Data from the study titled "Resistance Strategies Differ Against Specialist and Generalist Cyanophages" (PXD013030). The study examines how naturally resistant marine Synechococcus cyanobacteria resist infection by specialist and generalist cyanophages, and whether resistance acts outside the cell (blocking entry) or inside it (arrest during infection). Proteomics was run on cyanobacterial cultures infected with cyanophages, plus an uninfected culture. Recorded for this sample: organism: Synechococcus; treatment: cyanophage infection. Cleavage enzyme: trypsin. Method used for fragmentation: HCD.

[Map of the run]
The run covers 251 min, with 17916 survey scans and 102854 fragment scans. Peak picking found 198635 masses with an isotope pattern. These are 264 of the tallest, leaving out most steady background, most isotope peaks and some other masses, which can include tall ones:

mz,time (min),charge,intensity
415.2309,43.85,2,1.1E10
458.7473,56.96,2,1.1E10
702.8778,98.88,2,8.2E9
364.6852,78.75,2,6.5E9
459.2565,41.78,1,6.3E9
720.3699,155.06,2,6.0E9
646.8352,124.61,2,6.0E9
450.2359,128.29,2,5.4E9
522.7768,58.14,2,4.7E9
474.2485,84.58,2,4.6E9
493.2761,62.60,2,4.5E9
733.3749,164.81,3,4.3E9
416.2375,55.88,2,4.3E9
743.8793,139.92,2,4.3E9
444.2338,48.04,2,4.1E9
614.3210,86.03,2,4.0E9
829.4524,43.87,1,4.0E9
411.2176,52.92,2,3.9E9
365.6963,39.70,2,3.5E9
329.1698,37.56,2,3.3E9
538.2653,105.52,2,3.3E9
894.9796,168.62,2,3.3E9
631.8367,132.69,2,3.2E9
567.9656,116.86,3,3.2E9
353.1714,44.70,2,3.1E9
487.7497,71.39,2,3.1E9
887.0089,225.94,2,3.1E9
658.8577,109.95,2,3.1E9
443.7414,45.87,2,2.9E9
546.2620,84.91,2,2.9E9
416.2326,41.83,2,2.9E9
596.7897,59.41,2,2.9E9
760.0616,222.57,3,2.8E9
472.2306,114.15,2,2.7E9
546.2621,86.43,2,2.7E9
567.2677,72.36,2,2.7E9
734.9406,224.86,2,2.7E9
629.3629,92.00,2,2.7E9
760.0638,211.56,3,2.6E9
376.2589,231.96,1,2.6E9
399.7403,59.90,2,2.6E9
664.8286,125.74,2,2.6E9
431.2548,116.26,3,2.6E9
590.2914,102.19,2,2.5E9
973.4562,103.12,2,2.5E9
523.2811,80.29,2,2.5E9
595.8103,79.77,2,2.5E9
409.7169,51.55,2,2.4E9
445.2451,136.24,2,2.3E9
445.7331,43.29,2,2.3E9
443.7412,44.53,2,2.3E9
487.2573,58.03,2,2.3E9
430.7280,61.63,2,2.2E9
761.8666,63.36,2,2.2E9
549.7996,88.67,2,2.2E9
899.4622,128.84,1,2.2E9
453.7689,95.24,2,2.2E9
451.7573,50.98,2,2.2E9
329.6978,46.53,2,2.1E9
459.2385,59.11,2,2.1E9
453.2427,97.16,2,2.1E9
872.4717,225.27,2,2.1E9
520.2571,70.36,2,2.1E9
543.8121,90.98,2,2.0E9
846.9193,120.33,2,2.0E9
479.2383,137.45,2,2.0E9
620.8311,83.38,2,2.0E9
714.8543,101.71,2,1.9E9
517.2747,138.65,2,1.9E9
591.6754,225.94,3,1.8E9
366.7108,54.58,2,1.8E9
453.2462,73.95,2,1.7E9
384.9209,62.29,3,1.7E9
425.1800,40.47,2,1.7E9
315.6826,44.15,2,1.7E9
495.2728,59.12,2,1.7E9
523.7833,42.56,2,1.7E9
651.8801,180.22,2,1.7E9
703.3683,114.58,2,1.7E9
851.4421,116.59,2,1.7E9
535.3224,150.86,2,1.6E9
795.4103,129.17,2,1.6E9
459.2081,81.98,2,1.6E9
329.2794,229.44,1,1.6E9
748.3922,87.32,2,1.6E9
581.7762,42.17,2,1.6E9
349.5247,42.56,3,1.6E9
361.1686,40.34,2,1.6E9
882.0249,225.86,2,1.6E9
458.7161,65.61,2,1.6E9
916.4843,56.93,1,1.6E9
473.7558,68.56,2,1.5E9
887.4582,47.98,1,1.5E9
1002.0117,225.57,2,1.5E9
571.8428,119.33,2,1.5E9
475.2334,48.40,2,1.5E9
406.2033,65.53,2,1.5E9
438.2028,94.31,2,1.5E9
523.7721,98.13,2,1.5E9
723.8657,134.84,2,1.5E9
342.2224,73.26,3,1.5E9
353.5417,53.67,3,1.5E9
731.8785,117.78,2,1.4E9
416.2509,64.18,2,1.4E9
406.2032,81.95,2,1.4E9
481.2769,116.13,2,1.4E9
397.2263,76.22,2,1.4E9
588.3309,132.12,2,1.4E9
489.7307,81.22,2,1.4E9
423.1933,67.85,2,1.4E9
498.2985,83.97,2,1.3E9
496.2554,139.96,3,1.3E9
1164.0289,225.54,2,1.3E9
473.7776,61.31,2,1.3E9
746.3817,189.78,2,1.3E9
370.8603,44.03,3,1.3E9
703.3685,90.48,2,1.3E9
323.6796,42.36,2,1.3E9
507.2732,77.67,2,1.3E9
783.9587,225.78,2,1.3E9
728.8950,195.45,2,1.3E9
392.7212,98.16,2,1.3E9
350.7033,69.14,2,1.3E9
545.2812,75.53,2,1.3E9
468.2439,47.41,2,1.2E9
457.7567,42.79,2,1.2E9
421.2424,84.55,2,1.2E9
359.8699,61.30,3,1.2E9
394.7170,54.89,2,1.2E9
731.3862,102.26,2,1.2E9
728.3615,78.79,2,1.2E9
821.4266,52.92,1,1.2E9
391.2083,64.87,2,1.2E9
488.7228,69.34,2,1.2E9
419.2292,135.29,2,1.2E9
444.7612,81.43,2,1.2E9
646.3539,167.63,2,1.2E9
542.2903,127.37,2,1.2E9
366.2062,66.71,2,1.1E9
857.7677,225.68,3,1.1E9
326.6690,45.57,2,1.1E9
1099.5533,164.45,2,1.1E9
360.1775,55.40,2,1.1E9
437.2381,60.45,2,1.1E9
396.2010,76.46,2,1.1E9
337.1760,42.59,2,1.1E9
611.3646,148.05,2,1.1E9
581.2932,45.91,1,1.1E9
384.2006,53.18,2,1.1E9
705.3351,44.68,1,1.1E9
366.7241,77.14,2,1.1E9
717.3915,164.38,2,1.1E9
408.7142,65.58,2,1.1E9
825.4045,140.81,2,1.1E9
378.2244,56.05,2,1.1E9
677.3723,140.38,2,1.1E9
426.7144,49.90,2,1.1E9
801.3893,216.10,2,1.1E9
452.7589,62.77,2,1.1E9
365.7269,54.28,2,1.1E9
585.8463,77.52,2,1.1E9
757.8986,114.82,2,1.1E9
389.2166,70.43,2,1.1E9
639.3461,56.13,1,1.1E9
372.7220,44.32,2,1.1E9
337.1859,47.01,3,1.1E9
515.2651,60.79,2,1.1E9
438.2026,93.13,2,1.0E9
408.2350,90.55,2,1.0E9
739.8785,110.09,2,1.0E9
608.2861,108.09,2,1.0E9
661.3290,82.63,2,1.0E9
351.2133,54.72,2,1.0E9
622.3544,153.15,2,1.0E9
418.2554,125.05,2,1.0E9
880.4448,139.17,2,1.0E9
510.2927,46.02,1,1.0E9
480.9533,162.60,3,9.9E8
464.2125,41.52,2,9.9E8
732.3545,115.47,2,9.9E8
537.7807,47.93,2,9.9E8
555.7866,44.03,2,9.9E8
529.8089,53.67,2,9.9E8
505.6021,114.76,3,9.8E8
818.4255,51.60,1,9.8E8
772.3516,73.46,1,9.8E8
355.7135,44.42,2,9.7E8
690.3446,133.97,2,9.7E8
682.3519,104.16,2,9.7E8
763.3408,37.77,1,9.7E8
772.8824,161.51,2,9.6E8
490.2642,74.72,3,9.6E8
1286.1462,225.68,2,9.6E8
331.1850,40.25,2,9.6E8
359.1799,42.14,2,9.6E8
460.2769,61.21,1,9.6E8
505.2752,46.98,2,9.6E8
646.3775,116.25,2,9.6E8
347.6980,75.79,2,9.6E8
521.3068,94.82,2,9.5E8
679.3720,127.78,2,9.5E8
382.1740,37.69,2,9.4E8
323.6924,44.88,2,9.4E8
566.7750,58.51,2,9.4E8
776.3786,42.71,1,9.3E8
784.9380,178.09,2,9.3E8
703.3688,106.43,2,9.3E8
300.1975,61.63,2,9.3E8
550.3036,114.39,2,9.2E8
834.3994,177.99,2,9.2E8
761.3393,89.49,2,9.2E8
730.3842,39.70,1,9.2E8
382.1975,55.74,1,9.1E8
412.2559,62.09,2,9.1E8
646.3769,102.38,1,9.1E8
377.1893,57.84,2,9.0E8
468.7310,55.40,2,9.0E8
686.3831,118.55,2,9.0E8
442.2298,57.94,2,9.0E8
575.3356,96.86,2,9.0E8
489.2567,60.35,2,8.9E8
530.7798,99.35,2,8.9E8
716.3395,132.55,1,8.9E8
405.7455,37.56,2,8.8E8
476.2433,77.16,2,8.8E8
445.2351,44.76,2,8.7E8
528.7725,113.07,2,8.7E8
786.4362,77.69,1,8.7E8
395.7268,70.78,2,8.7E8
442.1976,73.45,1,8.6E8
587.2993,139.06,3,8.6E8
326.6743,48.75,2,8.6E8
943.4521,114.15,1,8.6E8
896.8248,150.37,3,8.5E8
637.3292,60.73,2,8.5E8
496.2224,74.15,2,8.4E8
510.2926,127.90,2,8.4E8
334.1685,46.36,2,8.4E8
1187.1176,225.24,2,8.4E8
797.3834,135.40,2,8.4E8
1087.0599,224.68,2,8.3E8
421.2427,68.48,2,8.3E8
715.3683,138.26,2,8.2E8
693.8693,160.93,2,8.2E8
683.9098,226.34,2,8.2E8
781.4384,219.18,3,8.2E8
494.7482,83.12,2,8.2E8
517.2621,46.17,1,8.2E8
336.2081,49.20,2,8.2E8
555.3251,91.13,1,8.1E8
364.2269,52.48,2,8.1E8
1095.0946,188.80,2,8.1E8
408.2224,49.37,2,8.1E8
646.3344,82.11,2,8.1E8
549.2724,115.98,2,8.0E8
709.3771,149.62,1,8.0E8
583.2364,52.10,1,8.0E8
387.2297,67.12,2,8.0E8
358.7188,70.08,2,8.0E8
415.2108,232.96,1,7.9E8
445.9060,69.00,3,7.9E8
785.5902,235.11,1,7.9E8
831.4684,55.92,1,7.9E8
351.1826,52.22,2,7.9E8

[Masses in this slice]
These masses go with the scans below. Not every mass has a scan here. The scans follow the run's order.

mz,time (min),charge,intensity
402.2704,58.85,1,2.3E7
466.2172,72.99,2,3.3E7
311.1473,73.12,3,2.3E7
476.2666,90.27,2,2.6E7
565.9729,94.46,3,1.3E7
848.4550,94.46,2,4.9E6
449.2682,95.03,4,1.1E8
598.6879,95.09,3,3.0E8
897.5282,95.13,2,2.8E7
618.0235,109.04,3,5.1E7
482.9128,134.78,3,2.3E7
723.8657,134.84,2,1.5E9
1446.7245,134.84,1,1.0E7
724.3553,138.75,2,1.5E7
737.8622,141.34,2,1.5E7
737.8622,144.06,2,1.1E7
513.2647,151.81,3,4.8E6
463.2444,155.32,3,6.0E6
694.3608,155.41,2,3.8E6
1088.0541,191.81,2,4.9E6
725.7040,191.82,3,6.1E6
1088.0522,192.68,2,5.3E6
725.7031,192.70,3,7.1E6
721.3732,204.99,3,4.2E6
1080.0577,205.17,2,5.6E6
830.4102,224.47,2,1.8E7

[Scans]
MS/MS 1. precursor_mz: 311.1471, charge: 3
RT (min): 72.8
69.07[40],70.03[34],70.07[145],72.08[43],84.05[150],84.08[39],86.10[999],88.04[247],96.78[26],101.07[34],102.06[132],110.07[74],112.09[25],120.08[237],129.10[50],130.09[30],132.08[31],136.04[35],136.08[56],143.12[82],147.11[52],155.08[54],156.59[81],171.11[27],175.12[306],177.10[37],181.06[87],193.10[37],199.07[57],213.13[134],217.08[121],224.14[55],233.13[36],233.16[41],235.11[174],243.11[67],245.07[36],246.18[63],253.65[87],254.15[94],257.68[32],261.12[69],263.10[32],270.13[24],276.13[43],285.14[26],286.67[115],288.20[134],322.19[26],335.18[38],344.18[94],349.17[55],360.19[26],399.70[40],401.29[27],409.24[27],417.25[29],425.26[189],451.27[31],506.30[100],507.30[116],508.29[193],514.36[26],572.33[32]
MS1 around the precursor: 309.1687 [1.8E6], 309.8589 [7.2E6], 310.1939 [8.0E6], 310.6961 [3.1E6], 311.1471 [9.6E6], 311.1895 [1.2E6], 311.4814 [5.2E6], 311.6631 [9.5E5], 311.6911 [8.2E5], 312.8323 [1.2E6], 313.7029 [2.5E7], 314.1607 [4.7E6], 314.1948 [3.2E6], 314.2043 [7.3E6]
Matched peaks:
* 175.12 = y1 +R
* 156.59 = y2^2 +H
* 425.26 = y3 +I
* 213.13 = y3^2
* 572.33 = y4 +F
* 286.67 = y4^2
* 344.18 = y5^2 +D
* 245.07 = b2 +DE
* 335.18 = y5-H2O^2
* 399.70 = y6-H2O^2
* 88.04 = a1
* 217.08 = a2
* 235.11 = internal DF-CO
* 263.10 = internal DF
* 84.05 = immonium E-H2O
* 86.10 = immonium L/I
* 102.06 = immonium E
* 110.07 = immonium H
* 112.09 = immonium R-NH3
* 120.08 = immonium F
Rank 1: DEDFIHR
Est. probability: 0.95
Competing matches: n/a

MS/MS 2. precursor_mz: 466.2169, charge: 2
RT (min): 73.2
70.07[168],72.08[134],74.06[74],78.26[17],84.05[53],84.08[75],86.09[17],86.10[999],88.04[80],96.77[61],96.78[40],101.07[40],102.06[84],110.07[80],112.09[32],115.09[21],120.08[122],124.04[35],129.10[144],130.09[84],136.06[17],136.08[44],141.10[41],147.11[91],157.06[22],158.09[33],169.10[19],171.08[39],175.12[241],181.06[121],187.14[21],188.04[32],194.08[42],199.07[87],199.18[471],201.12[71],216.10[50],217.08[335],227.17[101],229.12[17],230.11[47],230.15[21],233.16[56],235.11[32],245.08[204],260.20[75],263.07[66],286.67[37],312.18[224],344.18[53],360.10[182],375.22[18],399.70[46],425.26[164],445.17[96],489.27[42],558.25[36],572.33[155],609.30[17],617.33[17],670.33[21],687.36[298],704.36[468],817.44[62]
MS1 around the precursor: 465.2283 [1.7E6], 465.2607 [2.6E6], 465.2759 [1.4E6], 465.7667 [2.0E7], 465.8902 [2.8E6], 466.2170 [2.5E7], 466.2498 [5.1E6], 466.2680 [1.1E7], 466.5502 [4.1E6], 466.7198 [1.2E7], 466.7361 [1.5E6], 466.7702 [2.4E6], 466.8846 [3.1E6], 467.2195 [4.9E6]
The same neutral mass as scan 1, at another charge and at about the same time. Shared peaks include scan 1's b2, y1, y3, y4, y4^2 and y5^2.
Matched peaks:
* 175.12 = y1 +R
* 312.18 = y2 +H
* 425.26 = y3 +I
* 572.33 = y4 +F
* 286.67 = y4^2
* 687.36 = y5 +D
* 344.18 = y5^2
* 245.08 = b2 +DE
* 360.10 = b3 +D
* 158.09 = y1-NH3
* 670.33 = y5-NH3
* 399.70 = y6-H2O^2
* 88.04 = a1
* 217.08 = a2
* 84.05 = immonium E-H2O
* 86.10 = immonium L/I
* 102.06 = immonium E
* 110.07 = immonium H
* 112.09 = immonium R-NH3
* 120.08 = immonium F
Rank 1: DEDFIHR
Est. probability: 0.98
Competing matches: n/a
Probably co-isolated: LLSQNDIK, charge 2, m/z 465.77; its peaks: y1 147.11, b2 227.17, y2 260.20, y3 375.22, y4 489.27, y5 617.33, y6 704.36, y7 817.44

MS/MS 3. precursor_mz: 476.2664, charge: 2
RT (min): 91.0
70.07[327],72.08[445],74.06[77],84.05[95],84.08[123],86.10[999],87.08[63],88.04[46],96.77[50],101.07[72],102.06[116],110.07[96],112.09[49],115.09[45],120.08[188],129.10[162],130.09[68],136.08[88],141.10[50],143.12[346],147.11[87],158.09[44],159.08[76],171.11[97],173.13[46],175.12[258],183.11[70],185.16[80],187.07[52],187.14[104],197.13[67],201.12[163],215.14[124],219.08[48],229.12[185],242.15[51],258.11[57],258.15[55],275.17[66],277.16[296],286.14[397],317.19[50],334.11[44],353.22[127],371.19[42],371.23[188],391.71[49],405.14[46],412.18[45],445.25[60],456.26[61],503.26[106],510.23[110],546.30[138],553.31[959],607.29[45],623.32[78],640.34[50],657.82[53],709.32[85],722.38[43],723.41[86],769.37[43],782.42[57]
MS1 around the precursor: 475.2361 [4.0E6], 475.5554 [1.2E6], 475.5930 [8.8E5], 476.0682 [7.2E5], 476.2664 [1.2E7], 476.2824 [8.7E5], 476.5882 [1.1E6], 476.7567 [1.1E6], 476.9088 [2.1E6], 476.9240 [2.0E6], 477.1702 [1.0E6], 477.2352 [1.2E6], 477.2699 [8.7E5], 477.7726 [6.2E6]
Matched peaks:
* 175.12 = y1 +R
* 456.26 = y4 +PSP
* 553.31 = y5 +P
* 277.16 = y5^2
* 723.41 = y7 +GI
* 229.12 = b2 +LD
* 286.14 = b3 +G
* 158.09 = y1-NH3
* 201.12 = a2
* 258.15 = a3
* 143.12 = internal GI-CO
* 171.11 = internal GI
* 70.07 = immonium P
* 86.10 = immonium L/I
* 88.04 = immonium D
* 112.09 = immonium R-NH3
Rank 1: LDGIPPSPR
Est. probability: 0.98
Competing matches: n/a

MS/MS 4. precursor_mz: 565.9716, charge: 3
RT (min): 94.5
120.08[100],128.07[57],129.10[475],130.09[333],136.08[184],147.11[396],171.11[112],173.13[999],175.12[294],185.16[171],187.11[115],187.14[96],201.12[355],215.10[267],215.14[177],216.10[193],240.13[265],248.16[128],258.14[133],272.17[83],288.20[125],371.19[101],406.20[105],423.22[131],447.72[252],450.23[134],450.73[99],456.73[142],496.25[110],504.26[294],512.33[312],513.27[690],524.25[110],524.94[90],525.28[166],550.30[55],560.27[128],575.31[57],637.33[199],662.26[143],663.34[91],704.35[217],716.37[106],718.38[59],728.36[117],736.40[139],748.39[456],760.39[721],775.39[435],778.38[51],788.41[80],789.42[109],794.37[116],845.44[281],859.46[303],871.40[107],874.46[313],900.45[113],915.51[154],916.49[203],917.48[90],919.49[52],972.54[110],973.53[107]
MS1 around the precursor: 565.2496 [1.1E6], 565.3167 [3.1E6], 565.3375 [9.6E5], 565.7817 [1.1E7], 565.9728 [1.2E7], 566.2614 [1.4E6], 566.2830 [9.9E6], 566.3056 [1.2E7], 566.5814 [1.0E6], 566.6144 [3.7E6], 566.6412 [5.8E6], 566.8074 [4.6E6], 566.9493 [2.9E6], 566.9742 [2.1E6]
Matched peaks:
* 175.12 = y1 +R
* 663.34 = y6
* 760.39 = y7 +P
* 859.46 = y8 +V
* 972.54 = y9 +I
* 748.39 = y14^2
* 201.12 = b2 +TV
* 789.42 = y15-NH3^2
* 173.13 = a2
Rank 1: TVATVDHIVPTTSQAR
Est. probability: 0.90
Competing matches: n/a

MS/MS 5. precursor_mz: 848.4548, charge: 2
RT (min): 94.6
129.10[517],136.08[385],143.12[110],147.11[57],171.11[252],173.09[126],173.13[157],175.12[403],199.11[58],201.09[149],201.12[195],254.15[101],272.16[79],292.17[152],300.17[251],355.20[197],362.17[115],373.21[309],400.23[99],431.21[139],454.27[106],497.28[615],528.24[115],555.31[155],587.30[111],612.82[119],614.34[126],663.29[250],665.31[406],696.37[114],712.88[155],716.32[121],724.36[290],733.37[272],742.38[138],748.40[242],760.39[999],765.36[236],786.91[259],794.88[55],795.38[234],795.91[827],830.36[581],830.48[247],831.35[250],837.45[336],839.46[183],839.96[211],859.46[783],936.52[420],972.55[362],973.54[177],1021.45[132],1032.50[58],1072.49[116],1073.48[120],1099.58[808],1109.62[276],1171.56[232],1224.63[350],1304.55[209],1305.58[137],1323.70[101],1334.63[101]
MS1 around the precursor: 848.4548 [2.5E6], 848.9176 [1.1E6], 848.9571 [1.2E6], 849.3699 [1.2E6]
The same neutral mass as scan 4, at another charge and at about the same time. Shared peaks include that scan's b2, y1, y7, y8, y9 and y14^2.
Matched peaks:
* 175.12 = y1 +R
* 760.39 = y7
* 859.46 = y8 +V
* 972.55 = y9 +I
* 1109.62 = y10 +H
* 555.31 = y10^2
* 1224.63 = y11 +D
* 612.82 = y11^2
* 1323.70 = y12 +V
* 712.88 = y13^2 +T
* 748.40 = y14^2 +A
* 201.12 = b2 +TV
* 272.16 = b3 +A
* 373.21 = b4 +T
* 587.30 = b6 +VD
* 724.36 = b7 +H
* 837.45 = b8 +I
* 936.52 = b9 +V
* 742.38 = y7-H2O
* 254.15 = b3-H2O
* 355.20 = b4-H2O
* 454.27 = b5-H2O
* 173.13 = a2
* 696.37 = a7
* 143.12 = internal VA-CO
* 171.11 = internal VA
* 173.09 = internal AT
* 199.11 = internal PT
Rank 1: TVATVDHIVPTTSQAR
Est. probability: 0.99
Competing matches: n/a

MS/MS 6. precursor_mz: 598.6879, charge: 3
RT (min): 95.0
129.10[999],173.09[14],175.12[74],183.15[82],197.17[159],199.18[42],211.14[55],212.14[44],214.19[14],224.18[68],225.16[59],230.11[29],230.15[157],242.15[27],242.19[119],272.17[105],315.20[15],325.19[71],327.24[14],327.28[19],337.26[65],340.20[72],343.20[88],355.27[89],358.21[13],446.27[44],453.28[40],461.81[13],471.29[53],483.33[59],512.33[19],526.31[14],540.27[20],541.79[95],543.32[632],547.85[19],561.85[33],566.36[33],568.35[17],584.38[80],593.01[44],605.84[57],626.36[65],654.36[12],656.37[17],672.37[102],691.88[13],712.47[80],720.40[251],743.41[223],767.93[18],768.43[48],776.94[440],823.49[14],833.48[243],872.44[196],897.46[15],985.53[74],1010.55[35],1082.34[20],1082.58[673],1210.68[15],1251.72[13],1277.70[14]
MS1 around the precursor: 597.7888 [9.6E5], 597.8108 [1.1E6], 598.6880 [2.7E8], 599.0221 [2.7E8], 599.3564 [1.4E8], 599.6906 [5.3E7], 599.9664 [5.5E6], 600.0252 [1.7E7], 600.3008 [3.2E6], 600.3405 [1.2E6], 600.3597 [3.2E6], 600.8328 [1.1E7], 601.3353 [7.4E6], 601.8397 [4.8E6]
Matched peaks:
* 175.12 = y1 +R
* 446.27 = y4 +GTI
* 543.32 = y5 +P
* 272.17 = y5^2
* 672.37 = y6 +E
* 743.41 = y7 +A
* 872.44 = y8 +E
* 985.53 = y9 +L
* 1082.58 = y10 +P
* 541.79 = y10^2
* 1210.68 = y11 +K
* 605.84 = y11^2
* 656.37 = y12^2 +T
* 691.88 = y13^2 +A
* 720.40 = y14^2 +G
* 776.94 = y15^2 +I
* 833.48 = y16^2 +L
* 242.19 = b2 +KL
* 355.27 = b3 +I
* 483.33 = b5 +GA
* 584.38 = b6 +T
* 712.47 = b7 +K
* 461.81 = b9^2 +PL
* 561.85 = b11^2 +EA
* 1251.72 = b12 +E
* 626.36 = b12^2
* 654.36 = y6-H2O
* 767.93 = y15-H2O^2
* 768.43 = y15-NH3^2
* 224.18 = b2-H2O
* 225.16 = b2-NH3
* 337.26 = b3-H2O
* 566.36 = b6-H2O
* 214.19 = a2
* 327.28 = a3
* 593.01 = precursor-NH3^3
* 173.09 = internal AT
* 183.15 = internal PL-CO
* 211.14 = internal PL
* 212.14 = internal TK-H2O
* 230.11 = internal GAT
* 230.15 = internal TK
* 242.15 = internal IGA
* 343.20 = internal IGAT
* 358.21 = internal GATK
* 540.27 = internal PLEAE
Rank 1: KLIGATKPLEAEPGTIR
Est. probability: 0.99
Competing matches: n/a

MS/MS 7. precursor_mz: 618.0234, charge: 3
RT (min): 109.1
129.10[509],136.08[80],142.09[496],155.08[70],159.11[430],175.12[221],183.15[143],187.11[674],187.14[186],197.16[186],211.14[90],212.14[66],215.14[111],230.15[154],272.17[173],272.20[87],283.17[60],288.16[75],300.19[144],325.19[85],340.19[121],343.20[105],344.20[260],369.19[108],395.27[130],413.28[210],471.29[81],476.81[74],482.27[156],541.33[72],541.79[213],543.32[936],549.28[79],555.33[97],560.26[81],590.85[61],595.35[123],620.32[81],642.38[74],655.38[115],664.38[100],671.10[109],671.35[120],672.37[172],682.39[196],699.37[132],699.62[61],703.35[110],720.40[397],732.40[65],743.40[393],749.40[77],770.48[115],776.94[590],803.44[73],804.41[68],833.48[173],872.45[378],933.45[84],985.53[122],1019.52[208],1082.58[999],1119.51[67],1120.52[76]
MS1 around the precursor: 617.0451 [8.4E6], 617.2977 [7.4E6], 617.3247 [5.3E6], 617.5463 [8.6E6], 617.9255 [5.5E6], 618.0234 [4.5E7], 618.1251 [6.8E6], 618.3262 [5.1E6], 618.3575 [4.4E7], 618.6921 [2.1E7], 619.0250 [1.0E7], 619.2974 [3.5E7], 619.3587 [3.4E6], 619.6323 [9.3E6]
Relative to scan 6, this peptide measures about 58.01 Da heavier. The peaks in common include scan 6's y7, y8, y9, y10, y10^2, y14^2, y15^2 and y16^2. Shifted by that mass: that scan's b2 to 300.19, b3 to 413.28, b5 to 541.33, b6 to 642.38, b7 to 770.48.
Matched peaks:
* 175.12 = y1 +R
* 543.32 = y5
* 272.17 = y5^2
* 672.37 = y6 +E
* 743.40 = y7 +A
* 872.45 = y8 +E
* 985.53 = y9 +L
* 1082.58 = y10 +P
* 541.79 = y10^2
* 720.40 = y14^2
* 776.94 = y15^2 +I
* 833.48 = y16^2 +L
* 300.19 = b2 +K(+58.01)L
* 413.28 = b3 +I
* 541.33 = b5 +GA
* 642.38 = b6 +T
* 770.48 = b7 +K
* 555.33 = b10^2 +PLE
* 590.85 = b11^2 +A
* 655.38 = b12^2 +E
* 732.40 = b14^2 +PG
* 283.17 = b2-NH3
* 142.09 = b2-NH3^2
* 395.27 = b3-H2O
* 159.11 = a1
* 272.20 = a2
* 155.08 = internal PG
* 183.15 = internal PL-CO
* 187.14 = internal TI-CO
* 211.14 = internal PL
* 212.14 = internal TK-H2O
* 215.14 = internal TI
* 230.15 = internal TK
* 343.20 = internal IGAT
Rank 1: K(+58.01)LIGATKPLEAEPGTIR
Est. probability: 0.75
Competing matches: n/a

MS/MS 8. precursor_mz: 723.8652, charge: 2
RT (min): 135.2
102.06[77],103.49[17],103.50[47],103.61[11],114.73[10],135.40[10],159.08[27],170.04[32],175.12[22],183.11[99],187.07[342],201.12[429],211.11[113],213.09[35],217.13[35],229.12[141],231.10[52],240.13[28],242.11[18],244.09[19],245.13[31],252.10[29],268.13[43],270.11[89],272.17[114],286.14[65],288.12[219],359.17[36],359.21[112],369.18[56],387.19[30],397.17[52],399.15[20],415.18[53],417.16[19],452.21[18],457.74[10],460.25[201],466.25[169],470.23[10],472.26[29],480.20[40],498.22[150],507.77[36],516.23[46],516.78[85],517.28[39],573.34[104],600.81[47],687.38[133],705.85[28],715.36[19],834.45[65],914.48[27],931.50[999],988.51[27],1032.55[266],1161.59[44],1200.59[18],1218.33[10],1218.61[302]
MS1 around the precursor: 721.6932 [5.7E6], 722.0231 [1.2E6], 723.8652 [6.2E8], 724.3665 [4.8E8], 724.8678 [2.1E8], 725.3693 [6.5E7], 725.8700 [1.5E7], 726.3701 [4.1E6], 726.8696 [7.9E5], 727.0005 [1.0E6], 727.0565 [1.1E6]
Matched peaks:
* 175.12 = y1 +R
* 272.17 = y2 +P
* 359.21 = y3 +S
* 460.25 = y4 +T
* 573.34 = y5 +I
* 687.38 = y6 +N
* 834.45 = y7 +F
* 931.50 = y8 +P
* 466.25 = y8^2
* 1032.55 = y9 +T
* 516.78 = y9^2
* 1161.59 = y10 +E
* 1218.61 = y11 +G
* 229.12 = b2 +EV
* 286.14 = b3 +G
* 415.18 = b4 +E
* 516.23 = b5 +T
* 914.48 = y8-NH3
* 457.74 = y8-NH3^2
* 507.77 = y9-H2O^2
* 1200.59 = y11-H2O
* 600.81 = y11-H2O^2
* 211.11 = b2-H2O
* 268.13 = b3-H2O
* 397.17 = b4-H2O
* 498.22 = b5-H2O
* 102.06 = a1
* 201.12 = a2
* 387.19 = a4
* 715.36 = precursor-NH3^2
* 159.08 = internal GE-CO
* 187.07 = internal GE
* 213.09 = internal ET-H2O
* 217.13 = internal PF-CO
* 231.10 = internal ET
* 245.13 = internal PF
* 270.11 = internal GET-H2O
* 288.12 = internal GET
* 359.17 = internal PFN
* 472.26 = internal PFNI
Rank 1: EVGETPFNITSPR
Est. probability: 0.99
Competing matches: n/a

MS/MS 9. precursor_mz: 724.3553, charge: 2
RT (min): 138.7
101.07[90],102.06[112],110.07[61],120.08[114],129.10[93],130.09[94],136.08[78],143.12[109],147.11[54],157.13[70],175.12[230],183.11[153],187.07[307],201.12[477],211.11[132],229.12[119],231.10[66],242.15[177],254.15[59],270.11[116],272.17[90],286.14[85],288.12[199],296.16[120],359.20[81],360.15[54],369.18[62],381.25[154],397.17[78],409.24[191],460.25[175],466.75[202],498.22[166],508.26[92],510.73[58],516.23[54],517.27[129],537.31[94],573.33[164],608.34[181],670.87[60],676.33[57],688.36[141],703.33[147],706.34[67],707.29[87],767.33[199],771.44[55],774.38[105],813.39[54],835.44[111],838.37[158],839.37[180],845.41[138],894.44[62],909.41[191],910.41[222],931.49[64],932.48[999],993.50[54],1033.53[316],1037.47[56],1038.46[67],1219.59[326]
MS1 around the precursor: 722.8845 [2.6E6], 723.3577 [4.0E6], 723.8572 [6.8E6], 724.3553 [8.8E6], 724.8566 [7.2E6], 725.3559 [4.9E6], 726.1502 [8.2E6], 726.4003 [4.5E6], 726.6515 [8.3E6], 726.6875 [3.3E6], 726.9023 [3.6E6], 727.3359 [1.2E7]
Relative to scan 8, the neutral mass is about 0.98 Da heavier. Shared peaks include scan 8's b2, b3, b5, y1, y2, y3, y4 and y5. Moved by the same mass, divided by the ion's charge: scan 8's y6 to 688.36, y7 to 835.44, y8 to 932.48, y8^2 to 466.75, y9 to 1033.53.
Matched peaks:
* 175.12 = y1 +R
* 272.17 = y2 +P
* 359.20 = y3 +S
* 460.25 = y4 +T
* 573.33 = y5 +I
* 688.36 = y6 +N(+0.98)
* 835.44 = y7 +F
* 932.48 = y8 +P
* 466.75 = y8^2
* 1033.53 = y9 +T
* 517.27 = y9^2
* 1219.59 = y11 +GE
* 229.12 = b2 +EV
* 286.14 = b3 +G
* 516.23 = b5 +ET
* 508.26 = y9-H2O^2
* 211.11 = b2-H2O
* 397.17 = b4-H2O
* 498.22 = b5-H2O
* 102.06 = a1
* 201.12 = a2
* 187.07 = internal GE
* 231.10 = internal ET
* 270.11 = internal GET-H2O
* 288.12 = internal GET
* 360.15 = internal PFN(+0.98)
* 120.08 = immonium F
Rank 1: EVGETPFN(+0.98)ITSPR
Est. probability: 0.99
Competing matches: n/a

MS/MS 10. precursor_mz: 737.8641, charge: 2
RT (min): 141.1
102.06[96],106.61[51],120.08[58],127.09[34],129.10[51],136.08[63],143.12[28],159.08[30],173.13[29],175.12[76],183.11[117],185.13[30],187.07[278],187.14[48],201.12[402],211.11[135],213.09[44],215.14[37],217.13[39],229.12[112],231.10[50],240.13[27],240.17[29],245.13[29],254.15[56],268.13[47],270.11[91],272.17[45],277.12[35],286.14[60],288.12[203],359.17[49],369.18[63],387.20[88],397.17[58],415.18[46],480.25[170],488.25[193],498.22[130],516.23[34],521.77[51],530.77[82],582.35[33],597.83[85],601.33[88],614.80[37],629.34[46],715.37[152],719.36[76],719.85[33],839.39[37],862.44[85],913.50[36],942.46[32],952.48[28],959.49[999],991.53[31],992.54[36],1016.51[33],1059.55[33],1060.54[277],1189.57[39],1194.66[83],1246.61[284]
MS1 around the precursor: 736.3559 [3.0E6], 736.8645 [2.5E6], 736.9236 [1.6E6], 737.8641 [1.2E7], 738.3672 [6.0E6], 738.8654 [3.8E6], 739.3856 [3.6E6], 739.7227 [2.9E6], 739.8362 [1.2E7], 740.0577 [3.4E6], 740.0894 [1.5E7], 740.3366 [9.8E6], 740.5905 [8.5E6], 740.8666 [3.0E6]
Compared with scan 8, this peptide measures about 28.00 Da heavier. The peaks in common include that scan's b2, b3, b4, b5, y1 and y2. Moved by the same mass: that scan's y3 to 387.20, y4 to 488.25, y5 to 601.33, y6 to 715.37, y7 to 862.44.
Matched peaks:
* 175.12 = y1 +R
* 272.17 = y2 +P
* 387.20 = y3 +S(+27.99)
* 488.25 = y4 +T
* 601.33 = y5 +I
* 715.37 = y6 +N
* 862.44 = y7 +F
* 959.49 = y8 +P
* 480.25 = y8^2
* 1060.54 = y9 +T
* 530.77 = y9^2
* 1246.61 = y11 +GE
* 229.12 = b2 +EV
* 286.14 = b3 +G
* 415.18 = b4 +E
* 516.23 = b5 +T
* 942.46 = y8-NH3
* 521.77 = y9-H2O^2
* 614.80 = y11-H2O^2
* 211.11 = b2-H2O
* 268.13 = b3-H2O
* 397.17 = b4-H2O
* 498.22 = b5-H2O
* 102.06 = a1
* 201.12 = a2
* 159.08 = internal GE-CO
* 187.07 = internal GE
* 187.14 = internal IT-CO
* 213.09 = internal S(+27.99)P
* 215.14 = internal IT
* 217.13 = internal PF-CO
* 231.10 = internal ET
* 245.13 = internal PF
* 270.11 = internal GET-H2O
* 288.12 = internal GET
* 359.17 = internal PFN
* 120.08 = immonium F
Rank 1: EVGETPFNITS(+27.99)PR
Est. probability: 0.90
Competing matches: n/a

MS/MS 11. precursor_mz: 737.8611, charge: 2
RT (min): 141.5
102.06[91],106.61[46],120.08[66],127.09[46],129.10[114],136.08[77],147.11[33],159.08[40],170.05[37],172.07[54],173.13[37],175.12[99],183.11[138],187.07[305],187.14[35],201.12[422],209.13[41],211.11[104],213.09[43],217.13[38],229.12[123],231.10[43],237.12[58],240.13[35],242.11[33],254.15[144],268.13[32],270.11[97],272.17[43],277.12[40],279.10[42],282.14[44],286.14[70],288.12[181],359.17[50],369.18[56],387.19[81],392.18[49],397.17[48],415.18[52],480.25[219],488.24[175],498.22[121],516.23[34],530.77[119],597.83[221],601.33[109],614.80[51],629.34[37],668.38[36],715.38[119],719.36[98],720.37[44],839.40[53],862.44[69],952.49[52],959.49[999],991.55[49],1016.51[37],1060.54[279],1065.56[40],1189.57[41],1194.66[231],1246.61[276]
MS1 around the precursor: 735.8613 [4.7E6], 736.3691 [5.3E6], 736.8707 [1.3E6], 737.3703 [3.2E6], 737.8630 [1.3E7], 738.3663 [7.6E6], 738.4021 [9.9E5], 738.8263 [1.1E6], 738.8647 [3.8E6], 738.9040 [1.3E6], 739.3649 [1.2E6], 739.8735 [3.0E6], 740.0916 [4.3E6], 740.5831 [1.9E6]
Same precursor as scan 10 and at about the same time. Recurring here: that scan's y5, y6, y7, y8, y8^2, y9, y9^2 and y11.
Matched peaks:
* 175.12 = y1 +R
* 272.17 = y2 +P
* 387.19 = y3 +S(+27.99)
* 488.24 = y4 +T
* 601.33 = y5 +I
* 715.38 = y6 +N
* 862.44 = y7 +F
* 959.49 = y8 +P
* 480.25 = y8^2
* 1060.54 = y9 +T
* 530.77 = y9^2
* 1189.57 = y10 +E
* 1246.61 = y11 +G
* 229.12 = b2 +EV
* 286.14 = b3 +G
* 415.18 = b4 +E
* 516.23 = b5 +T
* 614.80 = y11-H2O^2
* 211.11 = b2-H2O
* 268.13 = b3-H2O
* 397.17 = b4-H2O
* 498.22 = b5-H2O
* 102.06 = a1
* 201.12 = a2
* 159.08 = internal GE-CO
* 187.07 = internal GE
* 213.09 = internal S(+27.99)P
* 231.10 = internal ET
* 270.11 = internal GET-H2O
* 288.12 = internal GET
* 359.17 = internal PFN
* 120.08 = immonium F
Rank 1: EVGETPFNITS(+27.99)PR
Est. probability: 0.85
Competing matches: EVGETPFNIT(+27.99)SPR [0.05]

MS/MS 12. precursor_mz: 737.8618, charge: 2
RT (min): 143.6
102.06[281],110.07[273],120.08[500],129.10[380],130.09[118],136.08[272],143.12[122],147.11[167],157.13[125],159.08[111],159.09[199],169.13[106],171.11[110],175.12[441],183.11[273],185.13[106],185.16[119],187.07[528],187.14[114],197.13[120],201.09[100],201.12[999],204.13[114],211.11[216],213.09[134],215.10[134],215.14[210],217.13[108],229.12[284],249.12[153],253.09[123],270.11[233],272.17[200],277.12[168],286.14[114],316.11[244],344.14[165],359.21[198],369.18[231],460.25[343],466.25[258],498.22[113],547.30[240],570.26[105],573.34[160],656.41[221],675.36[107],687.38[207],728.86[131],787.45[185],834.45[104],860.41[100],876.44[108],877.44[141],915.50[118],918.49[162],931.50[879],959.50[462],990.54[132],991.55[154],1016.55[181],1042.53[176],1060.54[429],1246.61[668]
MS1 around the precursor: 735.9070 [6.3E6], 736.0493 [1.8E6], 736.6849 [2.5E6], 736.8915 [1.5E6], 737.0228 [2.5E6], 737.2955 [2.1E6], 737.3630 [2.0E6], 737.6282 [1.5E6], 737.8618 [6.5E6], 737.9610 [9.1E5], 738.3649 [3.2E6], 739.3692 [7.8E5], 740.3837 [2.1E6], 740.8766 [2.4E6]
Same precursor as scan 11, but 2 min later. A modification may sit on another residue here, which would move the fragments between the two sites. Shared peaks include scan 11's b2, b3, y1, y2, y9 and y11.
Matched peaks:
* 175.12 = y1 +R
* 272.17 = y2 +P
* 359.21 = y3 +S
* 460.25 = y4 +T
* 573.34 = y5 +I
* 687.38 = y6 +N
* 834.45 = y7 +F
* 931.50 = y8 +P
* 466.25 = y8^2
* 1060.54 = y9 +T(+27.99)
* 1246.61 = y11 +GE
* 229.12 = b2 +EV
* 286.14 = b3 +G
* 1042.53 = y9-H2O
* 211.11 = b2-H2O
* 102.06 = a1
* 201.12 = a2
* 728.86 = precursor-H2O^2
* 159.08 = internal GE-CO
* 187.07 = internal GE
* 187.14 = internal IT-CO
* 197.13 = internal IT-H2O
* 215.14 = internal IT
* 316.11 = internal GET(+27.99)
* 120.08 = immonium F
Rank 1: EVGET(+27.99)PFNITSPR
Est. probability: 0.85
Competing matches: n/a

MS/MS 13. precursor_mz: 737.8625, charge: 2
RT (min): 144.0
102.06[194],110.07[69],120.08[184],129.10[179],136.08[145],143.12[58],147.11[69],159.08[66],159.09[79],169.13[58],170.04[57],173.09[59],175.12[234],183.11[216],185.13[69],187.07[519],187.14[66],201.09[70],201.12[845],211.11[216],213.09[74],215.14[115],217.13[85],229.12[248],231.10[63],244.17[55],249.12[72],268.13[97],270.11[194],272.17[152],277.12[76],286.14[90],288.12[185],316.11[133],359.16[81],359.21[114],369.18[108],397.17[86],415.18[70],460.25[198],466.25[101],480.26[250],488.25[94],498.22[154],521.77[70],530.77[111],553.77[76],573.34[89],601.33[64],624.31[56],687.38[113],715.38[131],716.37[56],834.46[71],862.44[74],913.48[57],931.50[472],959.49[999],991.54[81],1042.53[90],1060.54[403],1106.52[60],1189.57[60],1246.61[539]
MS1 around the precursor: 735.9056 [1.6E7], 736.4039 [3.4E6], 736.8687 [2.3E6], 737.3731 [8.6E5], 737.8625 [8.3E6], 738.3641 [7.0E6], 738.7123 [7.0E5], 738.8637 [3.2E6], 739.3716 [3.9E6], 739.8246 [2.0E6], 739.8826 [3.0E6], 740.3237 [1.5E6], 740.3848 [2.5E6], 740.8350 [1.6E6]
The same precursor as scan 12 and at about the same time. A modification may sit on another residue here, which would move the fragments between the two sites. Shared peaks include that scan's b2, b3, y1, y2, y9 and y11.
Matched peaks:
* 175.12 = y1 +R
* 272.17 = y2 +P
* 488.25 = y4 +T(+27.99)S
* 601.33 = y5 +I
* 715.38 = y6 +N
* 862.44 = y7 +F
* 959.49 = y8 +P
* 480.26 = y8^2
* 1060.54 = y9 +T
* 530.77 = y9^2
* 1246.61 = y11 +GE
* 229.12 = b2 +EV
* 286.14 = b3 +G
* 415.18 = b4 +E
* 1042.53 = y9-H2O
* 521.77 = y9-H2O^2
* 211.11 = b2-H2O
* 268.13 = b3-H2O
* 397.17 = b4-H2O
* 498.22 = b5-H2O
* 102.06 = a1
* 201.12 = a2
* 159.08 = internal GE-CO
* 187.07 = internal GE
* 213.09 = internal ET-H2O
* 231.10 = internal ET
* 270.11 = internal GET-H2O
* 288.12 = internal GET
* 120.08 = immonium F
Rank 1: EVGETPFNIT(+27.99)SPR
Est. probability: 0.65
Competing matches: EVGETPFNITS(+27.99)PR [0.15]

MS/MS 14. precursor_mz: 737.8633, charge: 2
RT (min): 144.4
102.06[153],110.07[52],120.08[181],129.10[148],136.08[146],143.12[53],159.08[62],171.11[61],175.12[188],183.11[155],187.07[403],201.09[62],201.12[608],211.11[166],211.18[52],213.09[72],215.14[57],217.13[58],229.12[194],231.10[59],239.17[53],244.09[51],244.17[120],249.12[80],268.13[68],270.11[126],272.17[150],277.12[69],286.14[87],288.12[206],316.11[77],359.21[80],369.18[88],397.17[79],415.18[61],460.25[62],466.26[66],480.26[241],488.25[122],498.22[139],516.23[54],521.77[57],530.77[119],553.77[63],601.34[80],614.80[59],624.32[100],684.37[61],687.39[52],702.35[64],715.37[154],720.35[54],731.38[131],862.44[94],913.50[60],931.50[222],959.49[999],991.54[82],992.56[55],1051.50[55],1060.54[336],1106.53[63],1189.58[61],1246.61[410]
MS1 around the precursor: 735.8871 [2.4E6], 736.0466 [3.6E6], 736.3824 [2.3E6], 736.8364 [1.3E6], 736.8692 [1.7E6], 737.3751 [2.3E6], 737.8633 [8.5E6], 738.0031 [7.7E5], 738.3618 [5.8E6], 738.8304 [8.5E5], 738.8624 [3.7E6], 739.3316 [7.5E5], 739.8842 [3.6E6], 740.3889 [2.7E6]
The same precursor as scan 10, but 3 min later. A modification may sit on another residue here, which would move the fragments between the two sites. Shared peaks include that scan's y5, y6, y7, y8, y8^2, y9, y9^2 and y11.
Matched peaks:
* 175.12 = y1 +R
* 272.17 = y2 +P
* 359.21 = y3 +S
* 488.25 = y4 +T(+27.99)
* 601.34 = y5 +I
* 715.37 = y6 +N
* 862.44 = y7 +F
* 959.49 = y8 +P
* 480.26 = y8^2
* 1060.54 = y9 +T
* 530.77 = y9^2
* 1189.58 = y10 +E
* 1246.61 = y11 +G
* 229.12 = b2 +EV
* 286.14 = b3 +G
* 415.18 = b4 +E
* 516.23 = b5 +T
* 521.77 = y9-H2O^2
* 614.80 = y11-H2O^2
* 211.11 = b2-H2O
* 268.13 = b3-H2O
* 397.17 = b4-H2O
* 498.22 = b5-H2O
* 102.06 = a1
* 201.12 = a2
* 159.08 = internal GE-CO
* 187.07 = internal GE
* 213.09 = internal ET-H2O
* 231.10 = internal ET
* 270.11 = internal GET-H2O
* 288.12 = internal GET
* 120.08 = immonium F
Rank 1: EVGETPFNIT(+27.99)SPR
Est. probability: 0.75
Competing matches: EVGETPFNITS(+27.99)PR [0.10]

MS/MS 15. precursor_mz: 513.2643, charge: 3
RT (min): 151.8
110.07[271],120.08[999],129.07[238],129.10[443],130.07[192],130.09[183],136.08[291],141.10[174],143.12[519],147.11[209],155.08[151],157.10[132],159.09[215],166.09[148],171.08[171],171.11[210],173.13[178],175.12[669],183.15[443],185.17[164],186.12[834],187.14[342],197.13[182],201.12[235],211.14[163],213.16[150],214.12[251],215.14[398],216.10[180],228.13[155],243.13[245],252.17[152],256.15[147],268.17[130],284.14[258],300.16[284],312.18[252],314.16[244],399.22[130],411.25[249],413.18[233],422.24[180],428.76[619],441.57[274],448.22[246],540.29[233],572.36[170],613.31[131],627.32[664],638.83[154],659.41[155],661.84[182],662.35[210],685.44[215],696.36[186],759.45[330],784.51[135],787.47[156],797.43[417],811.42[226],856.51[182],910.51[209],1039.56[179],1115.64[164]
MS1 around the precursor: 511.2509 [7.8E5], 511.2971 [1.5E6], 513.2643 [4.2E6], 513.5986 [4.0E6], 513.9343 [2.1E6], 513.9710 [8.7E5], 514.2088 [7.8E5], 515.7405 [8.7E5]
Matched peaks:
* 175.12 = y1 +R
* 312.18 = y2 +H
* 411.25 = y3 +V
* 540.29 = y4 +E
* 797.43 = y7 +GVT
* 399.22 = y7^2
* 910.51 = y8 +L
* 1039.56 = y9 +E
* 661.84 = y11^2 +PW
* 441.57 = y11^3
* 129.07 = b2 +AG
* 216.10 = b3 +S
* 696.36 = y12-H2O^2
* 300.16 = internal ELG
* 413.18 = internal PWE
* 110.07 = immonium H
* 159.09 = immonium W
* 662.35 = y11^2 isotope
Rank 1: AGSPWELGVTEVHR
Est. probability: 0.99
Competing matches: n/a

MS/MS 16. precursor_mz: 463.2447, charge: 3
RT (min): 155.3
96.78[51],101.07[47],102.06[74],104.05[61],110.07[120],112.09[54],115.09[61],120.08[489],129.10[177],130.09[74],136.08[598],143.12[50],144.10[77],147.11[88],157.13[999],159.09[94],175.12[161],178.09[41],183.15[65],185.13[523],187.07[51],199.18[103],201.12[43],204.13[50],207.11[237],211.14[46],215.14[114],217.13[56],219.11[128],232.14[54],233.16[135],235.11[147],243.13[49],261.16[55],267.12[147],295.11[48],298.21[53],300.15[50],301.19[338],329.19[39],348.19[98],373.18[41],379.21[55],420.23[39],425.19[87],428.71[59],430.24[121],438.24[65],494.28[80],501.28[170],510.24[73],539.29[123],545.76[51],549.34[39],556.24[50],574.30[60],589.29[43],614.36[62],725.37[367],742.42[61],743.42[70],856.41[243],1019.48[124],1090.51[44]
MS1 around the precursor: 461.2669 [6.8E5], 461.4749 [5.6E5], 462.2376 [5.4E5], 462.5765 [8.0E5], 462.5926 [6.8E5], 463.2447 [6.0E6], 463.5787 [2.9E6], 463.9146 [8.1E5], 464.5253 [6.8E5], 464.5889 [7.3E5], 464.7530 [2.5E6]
Matched peaks:
* 147.11 = y1 +K
* 204.13 = y2 +G
* 301.19 = y3 +P
* 438.24 = y4 +H
* 539.29 = y5 +T
* 725.37 = y6 +W
* 856.41 = y7 +M
* 428.71 = y7^2
* 1019.48 = y8 +Y
* 510.24 = y8^2
* 1090.51 = y9 +A
* 545.76 = y9^2
* 185.13 = b2 +AL
* 298.21 = b3 +L
* 129.10 = y1-H2O
* 130.09 = y1-NH3
* 420.23 = y4-H2O
* 157.13 = a2
* 207.11 = internal AY-CO
* 235.11 = internal AY
* 267.12 = internal YM-CO
* 295.11 = internal YM
* 348.19 = internal LAY
* 425.19 = internal WTH
* 556.24 = internal MWTH
* 104.05 = immonium M
* 110.07 = immonium H
* 136.08 = immonium Y
* 159.09 = immonium W
Rank 1: ALLAYMWTHPGK
Est. probability: 0.99
Competing matches: n/a

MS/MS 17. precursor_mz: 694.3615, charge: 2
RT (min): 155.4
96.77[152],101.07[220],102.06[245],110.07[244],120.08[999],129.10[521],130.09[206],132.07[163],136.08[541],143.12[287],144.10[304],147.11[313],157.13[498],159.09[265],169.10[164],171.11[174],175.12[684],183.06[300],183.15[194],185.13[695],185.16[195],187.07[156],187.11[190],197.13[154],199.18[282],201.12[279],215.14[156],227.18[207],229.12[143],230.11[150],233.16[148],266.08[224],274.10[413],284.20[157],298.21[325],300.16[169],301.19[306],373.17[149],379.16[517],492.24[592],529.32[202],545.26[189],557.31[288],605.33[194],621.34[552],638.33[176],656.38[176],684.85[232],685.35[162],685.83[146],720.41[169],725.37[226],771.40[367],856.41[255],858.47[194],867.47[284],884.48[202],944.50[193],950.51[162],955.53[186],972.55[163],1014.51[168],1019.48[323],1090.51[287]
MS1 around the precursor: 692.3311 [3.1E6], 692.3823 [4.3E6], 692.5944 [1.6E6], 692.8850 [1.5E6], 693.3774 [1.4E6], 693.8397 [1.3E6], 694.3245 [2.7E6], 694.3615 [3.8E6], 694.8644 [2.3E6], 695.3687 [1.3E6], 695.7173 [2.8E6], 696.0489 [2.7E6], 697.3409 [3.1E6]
The same neutral mass as scan 16, at another charge and at about the same time. The peaks in common include that scan's b2, b3, y1, y3, y6, y7, y8 and y9.
Matched peaks:
* 147.11 = y1 +K
* 301.19 = y3 +PG
* 725.37 = y6 +WTH
* 856.41 = y7 +M
* 1019.48 = y8 +Y
* 1090.51 = y9 +A
* 185.13 = b2 +AL
* 298.21 = b3 +L
* 129.10 = y1-H2O
* 130.09 = y1-NH3
* 187.11 = y2-NH3
* 157.13 = a2
* 110.07 = immonium H
* 136.08 = immonium Y
* 159.09 = immonium W
Rank 1: ALLAYMWTHPGK
Est. probability: 0.99
Competing matches: n/a

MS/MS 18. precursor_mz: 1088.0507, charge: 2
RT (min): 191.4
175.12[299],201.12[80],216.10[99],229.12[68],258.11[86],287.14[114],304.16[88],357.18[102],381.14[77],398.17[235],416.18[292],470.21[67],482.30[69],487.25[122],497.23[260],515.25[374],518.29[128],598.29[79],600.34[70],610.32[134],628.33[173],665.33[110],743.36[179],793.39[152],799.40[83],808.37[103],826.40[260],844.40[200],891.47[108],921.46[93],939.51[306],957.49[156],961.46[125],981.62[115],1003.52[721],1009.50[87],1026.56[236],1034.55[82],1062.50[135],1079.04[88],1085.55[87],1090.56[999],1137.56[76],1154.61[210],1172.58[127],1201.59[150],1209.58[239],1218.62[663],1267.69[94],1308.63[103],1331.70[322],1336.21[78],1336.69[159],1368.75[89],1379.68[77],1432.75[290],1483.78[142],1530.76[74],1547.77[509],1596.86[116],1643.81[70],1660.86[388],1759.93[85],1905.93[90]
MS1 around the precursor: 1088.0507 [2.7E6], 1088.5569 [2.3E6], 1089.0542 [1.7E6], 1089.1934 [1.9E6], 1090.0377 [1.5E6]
Matched peaks:
* 175.12 = y1 +R
* 304.16 = y2 +E
* 518.29 = y4 +TL
* 665.33 = y5 +M(+15.99)
* 793.39 = y6 +Q
* 1003.52 = y8 +PI
* 1090.56 = y9 +S
* 1218.62 = y10 +Q
* 1331.70 = y11 +L
* 1432.75 = y12 +T
* 1547.77 = y13 +D
* 1660.86 = y14 +L
* 1759.93 = y15 +V
* 216.10 = b3 +SAG
* 287.14 = b4 +A
* 416.18 = b5 +E
* 515.25 = b6 +V
* 628.33 = b7 +L
* 743.36 = b8 +D
* 844.40 = b9 +T
* 957.49 = b10 +L
* 1085.55 = b11 +Q
* 1172.58 = b12 +S
* 1026.56 = y9-CH4SO
* 1201.59 = y10-NH3
* 1267.69 = y11-CH4SO
* 1368.75 = y12-CH4SO
* 1483.78 = y13-CH4SO
* 1530.76 = y13-NH3
* 1596.86 = y14-CH4SO
* 398.17 = b5-H2O
* 497.23 = b6-H2O
* 610.32 = b7-H2O
* 826.40 = b9-H2O
* 487.25 = a6
* 1079.04 = precursor-H2O^2
* 201.12 = internal EV-CO
* 229.12 = internal EV
* 258.11 = internal GAE
* 357.18 = internal GAEV
Rank 1: SAGAEVLDTLQSPIQM(+15.99)TLER
Est. probability: 0.99
Competing matches: n/a

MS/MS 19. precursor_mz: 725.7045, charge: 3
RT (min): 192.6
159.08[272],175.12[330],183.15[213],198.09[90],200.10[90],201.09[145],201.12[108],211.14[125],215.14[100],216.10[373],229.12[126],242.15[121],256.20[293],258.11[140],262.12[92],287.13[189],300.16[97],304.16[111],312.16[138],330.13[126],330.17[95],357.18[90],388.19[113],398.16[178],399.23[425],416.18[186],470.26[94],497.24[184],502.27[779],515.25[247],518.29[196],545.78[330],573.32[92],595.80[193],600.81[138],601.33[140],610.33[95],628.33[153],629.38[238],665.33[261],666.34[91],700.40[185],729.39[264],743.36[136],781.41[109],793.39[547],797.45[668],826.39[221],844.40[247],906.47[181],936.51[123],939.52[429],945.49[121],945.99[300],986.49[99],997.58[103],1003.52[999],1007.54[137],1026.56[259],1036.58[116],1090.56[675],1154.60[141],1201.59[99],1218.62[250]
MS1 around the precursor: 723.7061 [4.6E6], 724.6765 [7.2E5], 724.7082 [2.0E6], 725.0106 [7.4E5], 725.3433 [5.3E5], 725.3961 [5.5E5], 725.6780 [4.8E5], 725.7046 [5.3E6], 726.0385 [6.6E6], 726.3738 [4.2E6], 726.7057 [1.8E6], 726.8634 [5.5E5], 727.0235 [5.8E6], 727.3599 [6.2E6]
Same neutral mass as scan 18, at another charge. Shared peaks include scan 18's y1, y2, y4, y5, y6, y8, y9 and y10.
Matched peaks:
* 175.12 = y1 +R
* 304.16 = y2 +E
* 518.29 = y4 +TL
* 665.33 = y5 +M(+15.99)
* 793.39 = y6 +Q
* 906.47 = y7 +I
* 1003.52 = y8 +P
* 502.27 = y8^2
* 1090.56 = y9 +S
* 545.78 = y9^2
* 1218.62 = y10 +Q
* 159.08 = b2 +SA
* 216.10 = b3 +G
* 287.13 = b4 +A
* 416.18 = b5 +E
* 515.25 = b6 +V
* 628.33 = b7 +L
* 743.36 = b8 +D
* 844.40 = b9 +T
* 601.33 = y5-CH4SO
* 729.39 = y6-CH4SO
* 388.19 = y6-H2O^2
* 939.52 = y8-CH4SO
* 986.49 = y8-NH3
* 1026.56 = y9-CH4SO
* 1201.59 = y10-NH3
* 600.81 = y10-H2O^2
* 198.09 = b3-H2O
* 398.16 = b5-H2O
* 497.24 = b6-H2O
* 610.33 = b7-H2O
* 826.39 = b9-H2O
* 183.15 = internal PI-CO
* 200.10 = internal AGA
* 201.09 = internal AE
* 201.12 = internal EV-CO
* 211.14 = internal PI
* 215.14 = internal TL
* 229.12 = internal EV
* 242.15 = internal LQ
* 258.11 = internal GAE
* 300.16 = internal AEV
* 312.16 = internal LDT-H2O
* 330.17 = internal LDT
* 357.18 = internal GAEV
Rank 1: SAGAEVLDTLQSPIQM(+15.99)TLER
Est. probability: 0.99
Competing matches: n/a

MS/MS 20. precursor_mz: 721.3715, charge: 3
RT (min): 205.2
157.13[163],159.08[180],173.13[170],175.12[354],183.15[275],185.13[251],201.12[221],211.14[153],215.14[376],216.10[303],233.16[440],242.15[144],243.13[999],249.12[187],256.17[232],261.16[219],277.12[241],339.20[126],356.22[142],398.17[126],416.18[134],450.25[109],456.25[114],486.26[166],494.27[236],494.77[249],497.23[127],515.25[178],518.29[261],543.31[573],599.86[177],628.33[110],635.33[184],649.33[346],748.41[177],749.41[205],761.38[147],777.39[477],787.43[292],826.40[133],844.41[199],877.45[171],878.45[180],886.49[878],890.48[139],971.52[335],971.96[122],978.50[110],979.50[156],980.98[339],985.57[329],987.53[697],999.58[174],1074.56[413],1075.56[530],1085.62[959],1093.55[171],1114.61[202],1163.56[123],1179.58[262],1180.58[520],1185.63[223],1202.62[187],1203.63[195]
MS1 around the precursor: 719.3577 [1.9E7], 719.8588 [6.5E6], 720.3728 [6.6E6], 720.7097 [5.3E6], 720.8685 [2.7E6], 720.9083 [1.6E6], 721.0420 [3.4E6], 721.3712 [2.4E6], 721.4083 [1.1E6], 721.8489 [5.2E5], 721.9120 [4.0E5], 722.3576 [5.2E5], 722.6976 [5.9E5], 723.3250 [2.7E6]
Matched peaks:
* 175.12 = y1 +R
* 518.29 = y4 +TLE
* 649.33 = y5 +M
* 777.39 = y6 +Q
* 890.48 = y7 +I
* 987.53 = y8 +P
* 494.27 = y8^2
* 1074.56 = y9 +S
* 1202.62 = y10 +Q
* 159.08 = b2 +SA
* 216.10 = b3 +G
* 416.18 = b5 +AE
* 515.25 = b6 +V
* 628.33 = b7 +L
* 844.41 = b9 +DT
* 398.17 = b5-H2O
* 497.23 = b6-H2O
* 826.40 = b9-H2O
* 339.20 = internal PIQ
* 494.77 = y8^2 isotope
* 1075.56 = y9 isotope
* 1203.63 = y10 isotope
Rank 1: SAGAEVLDTLQSPIQMTLER picked at isotope +3
Est. probability: 0.85
Competing matches: n/a

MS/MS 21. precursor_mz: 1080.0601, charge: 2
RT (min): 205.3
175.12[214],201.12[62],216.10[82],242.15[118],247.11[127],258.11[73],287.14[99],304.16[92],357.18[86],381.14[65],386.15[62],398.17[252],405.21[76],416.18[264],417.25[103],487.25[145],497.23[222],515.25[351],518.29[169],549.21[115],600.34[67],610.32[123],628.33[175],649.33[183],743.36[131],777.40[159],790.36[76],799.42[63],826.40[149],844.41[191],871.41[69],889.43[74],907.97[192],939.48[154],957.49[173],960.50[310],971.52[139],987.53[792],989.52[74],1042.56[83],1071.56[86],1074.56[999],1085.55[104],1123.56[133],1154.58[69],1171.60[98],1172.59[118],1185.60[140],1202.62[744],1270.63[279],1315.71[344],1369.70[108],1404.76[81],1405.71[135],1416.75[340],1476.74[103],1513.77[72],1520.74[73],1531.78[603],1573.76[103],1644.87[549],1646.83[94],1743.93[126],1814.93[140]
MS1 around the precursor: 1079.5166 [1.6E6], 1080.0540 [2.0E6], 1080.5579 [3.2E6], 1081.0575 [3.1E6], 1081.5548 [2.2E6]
Compared with scan 18, this peptide measures about 15.98 Da lighter. The peaks in common include that scan's b8, b9, b10, b11, b12, y1, y2 and y4. Shifted by that mass: scan 18's y6 to 777.40, y8 to 987.53, y9 to 1074.56, y10 to 1202.62, y11 to 1315.71.
Matched peaks:
* 175.12 = y1 +R
* 304.16 = y2 +E
* 417.25 = y3 +L
* 518.29 = y4 +T
* 649.33 = y5 +M
* 777.40 = y6 +Q
* 987.53 = y8 +PI
* 1074.56 = y9 +S
* 1202.62 = y10 +Q
* 1315.71 = y11 +L
* 1416.75 = y12 +T
* 1531.78 = y13 +D
* 1644.87 = y14 +L
* 1743.93 = y15 +V
* 216.10 = b3 +SAG
* 287.14 = b4 +A
* 416.18 = b5 +E
* 515.25 = b6 +V
* 628.33 = b7 +L
* 743.36 = b8 +D
* 844.41 = b9 +T
* 957.49 = b10 +L
* 1085.55 = b11 +Q
* 1172.59 = b12 +S
* 1185.60 = y10-NH3
* 1513.77 = y13-H2O
* 398.17 = b5-H2O
* 497.23 = b6-H2O
* 610.32 = b7-H2O
* 826.40 = b9-H2O
* 939.48 = b10-H2O
* 1154.58 = b12-H2O
* 487.25 = a6
* 600.34 = a7
* 242.15 = internal LQ
* 258.11 = internal GAE
* 357.18 = internal GAEV
Rank 1: SAGAEVLDTLQSPIQMTLER
Est. probability: 0.99
Competing matches: n/a

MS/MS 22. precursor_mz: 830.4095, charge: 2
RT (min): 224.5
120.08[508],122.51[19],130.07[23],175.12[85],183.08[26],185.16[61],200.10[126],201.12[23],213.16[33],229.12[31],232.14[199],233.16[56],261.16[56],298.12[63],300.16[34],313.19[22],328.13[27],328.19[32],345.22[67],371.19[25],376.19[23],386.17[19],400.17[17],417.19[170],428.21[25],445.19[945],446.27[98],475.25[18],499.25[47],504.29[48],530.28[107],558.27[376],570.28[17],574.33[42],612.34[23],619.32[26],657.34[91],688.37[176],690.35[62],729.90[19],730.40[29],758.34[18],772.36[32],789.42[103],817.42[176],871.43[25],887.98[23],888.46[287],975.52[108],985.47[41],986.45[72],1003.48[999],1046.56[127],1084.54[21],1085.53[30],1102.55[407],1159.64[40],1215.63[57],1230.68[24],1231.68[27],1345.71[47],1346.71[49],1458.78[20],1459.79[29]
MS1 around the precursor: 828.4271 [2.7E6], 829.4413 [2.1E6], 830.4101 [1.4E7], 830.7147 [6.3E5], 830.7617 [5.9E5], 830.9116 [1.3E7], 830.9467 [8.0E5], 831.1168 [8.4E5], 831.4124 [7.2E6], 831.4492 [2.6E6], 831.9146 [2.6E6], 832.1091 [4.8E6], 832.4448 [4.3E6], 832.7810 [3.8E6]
Matched peaks:
* 175.12 = y1 +R
* 232.14 = y2 +G
* 345.22 = y3 +L
* 446.27 = y4 +T
* 574.33 = y5 +Q
* 688.37 = y6 +N
* 817.42 = y7 +E
* 888.46 = y8 +A
* 1003.48 = y9 +D
* 1102.55 = y10 +V
* 1215.63 = y11 +L
* 298.12 = b2 +(-17.03)-QW
* 445.19 = b3 +F
* 558.27 = b4 +L
* 657.34 = b5 +V
* 772.36 = b6 +D
* 871.43 = y8-NH3
* 985.47 = y9-H2O
* 986.45 = y9-NH3
* 1084.54 = y10-H2O
* 417.19 = a3
* 530.28 = a4
* 185.16 = internal LV-CO
* 213.16 = internal LV
* 233.16 = internal FL-CO
* 261.16 = internal FL
* 328.19 = internal LVD
* 475.25 = internal FLVD
* 120.08 = immonium F
Rank 1: (-17.03)-QWFLVDAENQTLGR
Est. probability: 0.99
Competing matches: n/a

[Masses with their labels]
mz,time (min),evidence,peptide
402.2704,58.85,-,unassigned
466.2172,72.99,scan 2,DEDFIHR
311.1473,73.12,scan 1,DEDFIHR
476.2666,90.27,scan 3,LDGIPPSPR
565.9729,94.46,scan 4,TVATVDHIVPTTSQAR
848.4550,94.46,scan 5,TVATVDHIVPTTSQAR
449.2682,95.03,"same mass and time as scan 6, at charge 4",KLIGATKPLEAEPGTIR
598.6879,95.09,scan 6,KLIGATKPLEAEPGTIR
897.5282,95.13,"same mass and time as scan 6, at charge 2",KLIGATKPLEAEPGTIR
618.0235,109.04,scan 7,K(+58.01)LIGATKPLEAEPGTIR (uncertain)
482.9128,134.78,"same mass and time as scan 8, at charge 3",EVGETPFNITSPR
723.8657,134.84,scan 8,EVGETPFNITSPR
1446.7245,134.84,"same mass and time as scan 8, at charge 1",EVGETPFNITSPR
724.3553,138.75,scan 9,EVGETPFN(+0.98)ITSPR
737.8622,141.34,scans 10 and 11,EVGETPFNITS(+27.99)PR
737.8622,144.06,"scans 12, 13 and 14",EVGET(+27.99)PFNITSPR
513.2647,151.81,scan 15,AGSPWELGVTEVHR
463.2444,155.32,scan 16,ALLAYMWTHPGK
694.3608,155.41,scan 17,ALLAYMWTHPGK
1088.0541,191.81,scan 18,SAGAEVLDTLQSPIQM(+15.99)TLER
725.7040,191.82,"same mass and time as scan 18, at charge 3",SAGAEVLDTLQSPIQM(+15.99)TLER
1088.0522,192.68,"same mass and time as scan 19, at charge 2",SAGAEVLDTLQSPIQM(+15.99)TLER
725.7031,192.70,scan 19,SAGAEVLDTLQSPIQM(+15.99)TLER
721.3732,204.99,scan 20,SAGAEVLDTLQSPIQMTLER picked at isotope +3
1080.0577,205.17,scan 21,SAGAEVLDTLQSPIQMTLER
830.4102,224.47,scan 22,(-17.03)-QWFLVDAENQTLGR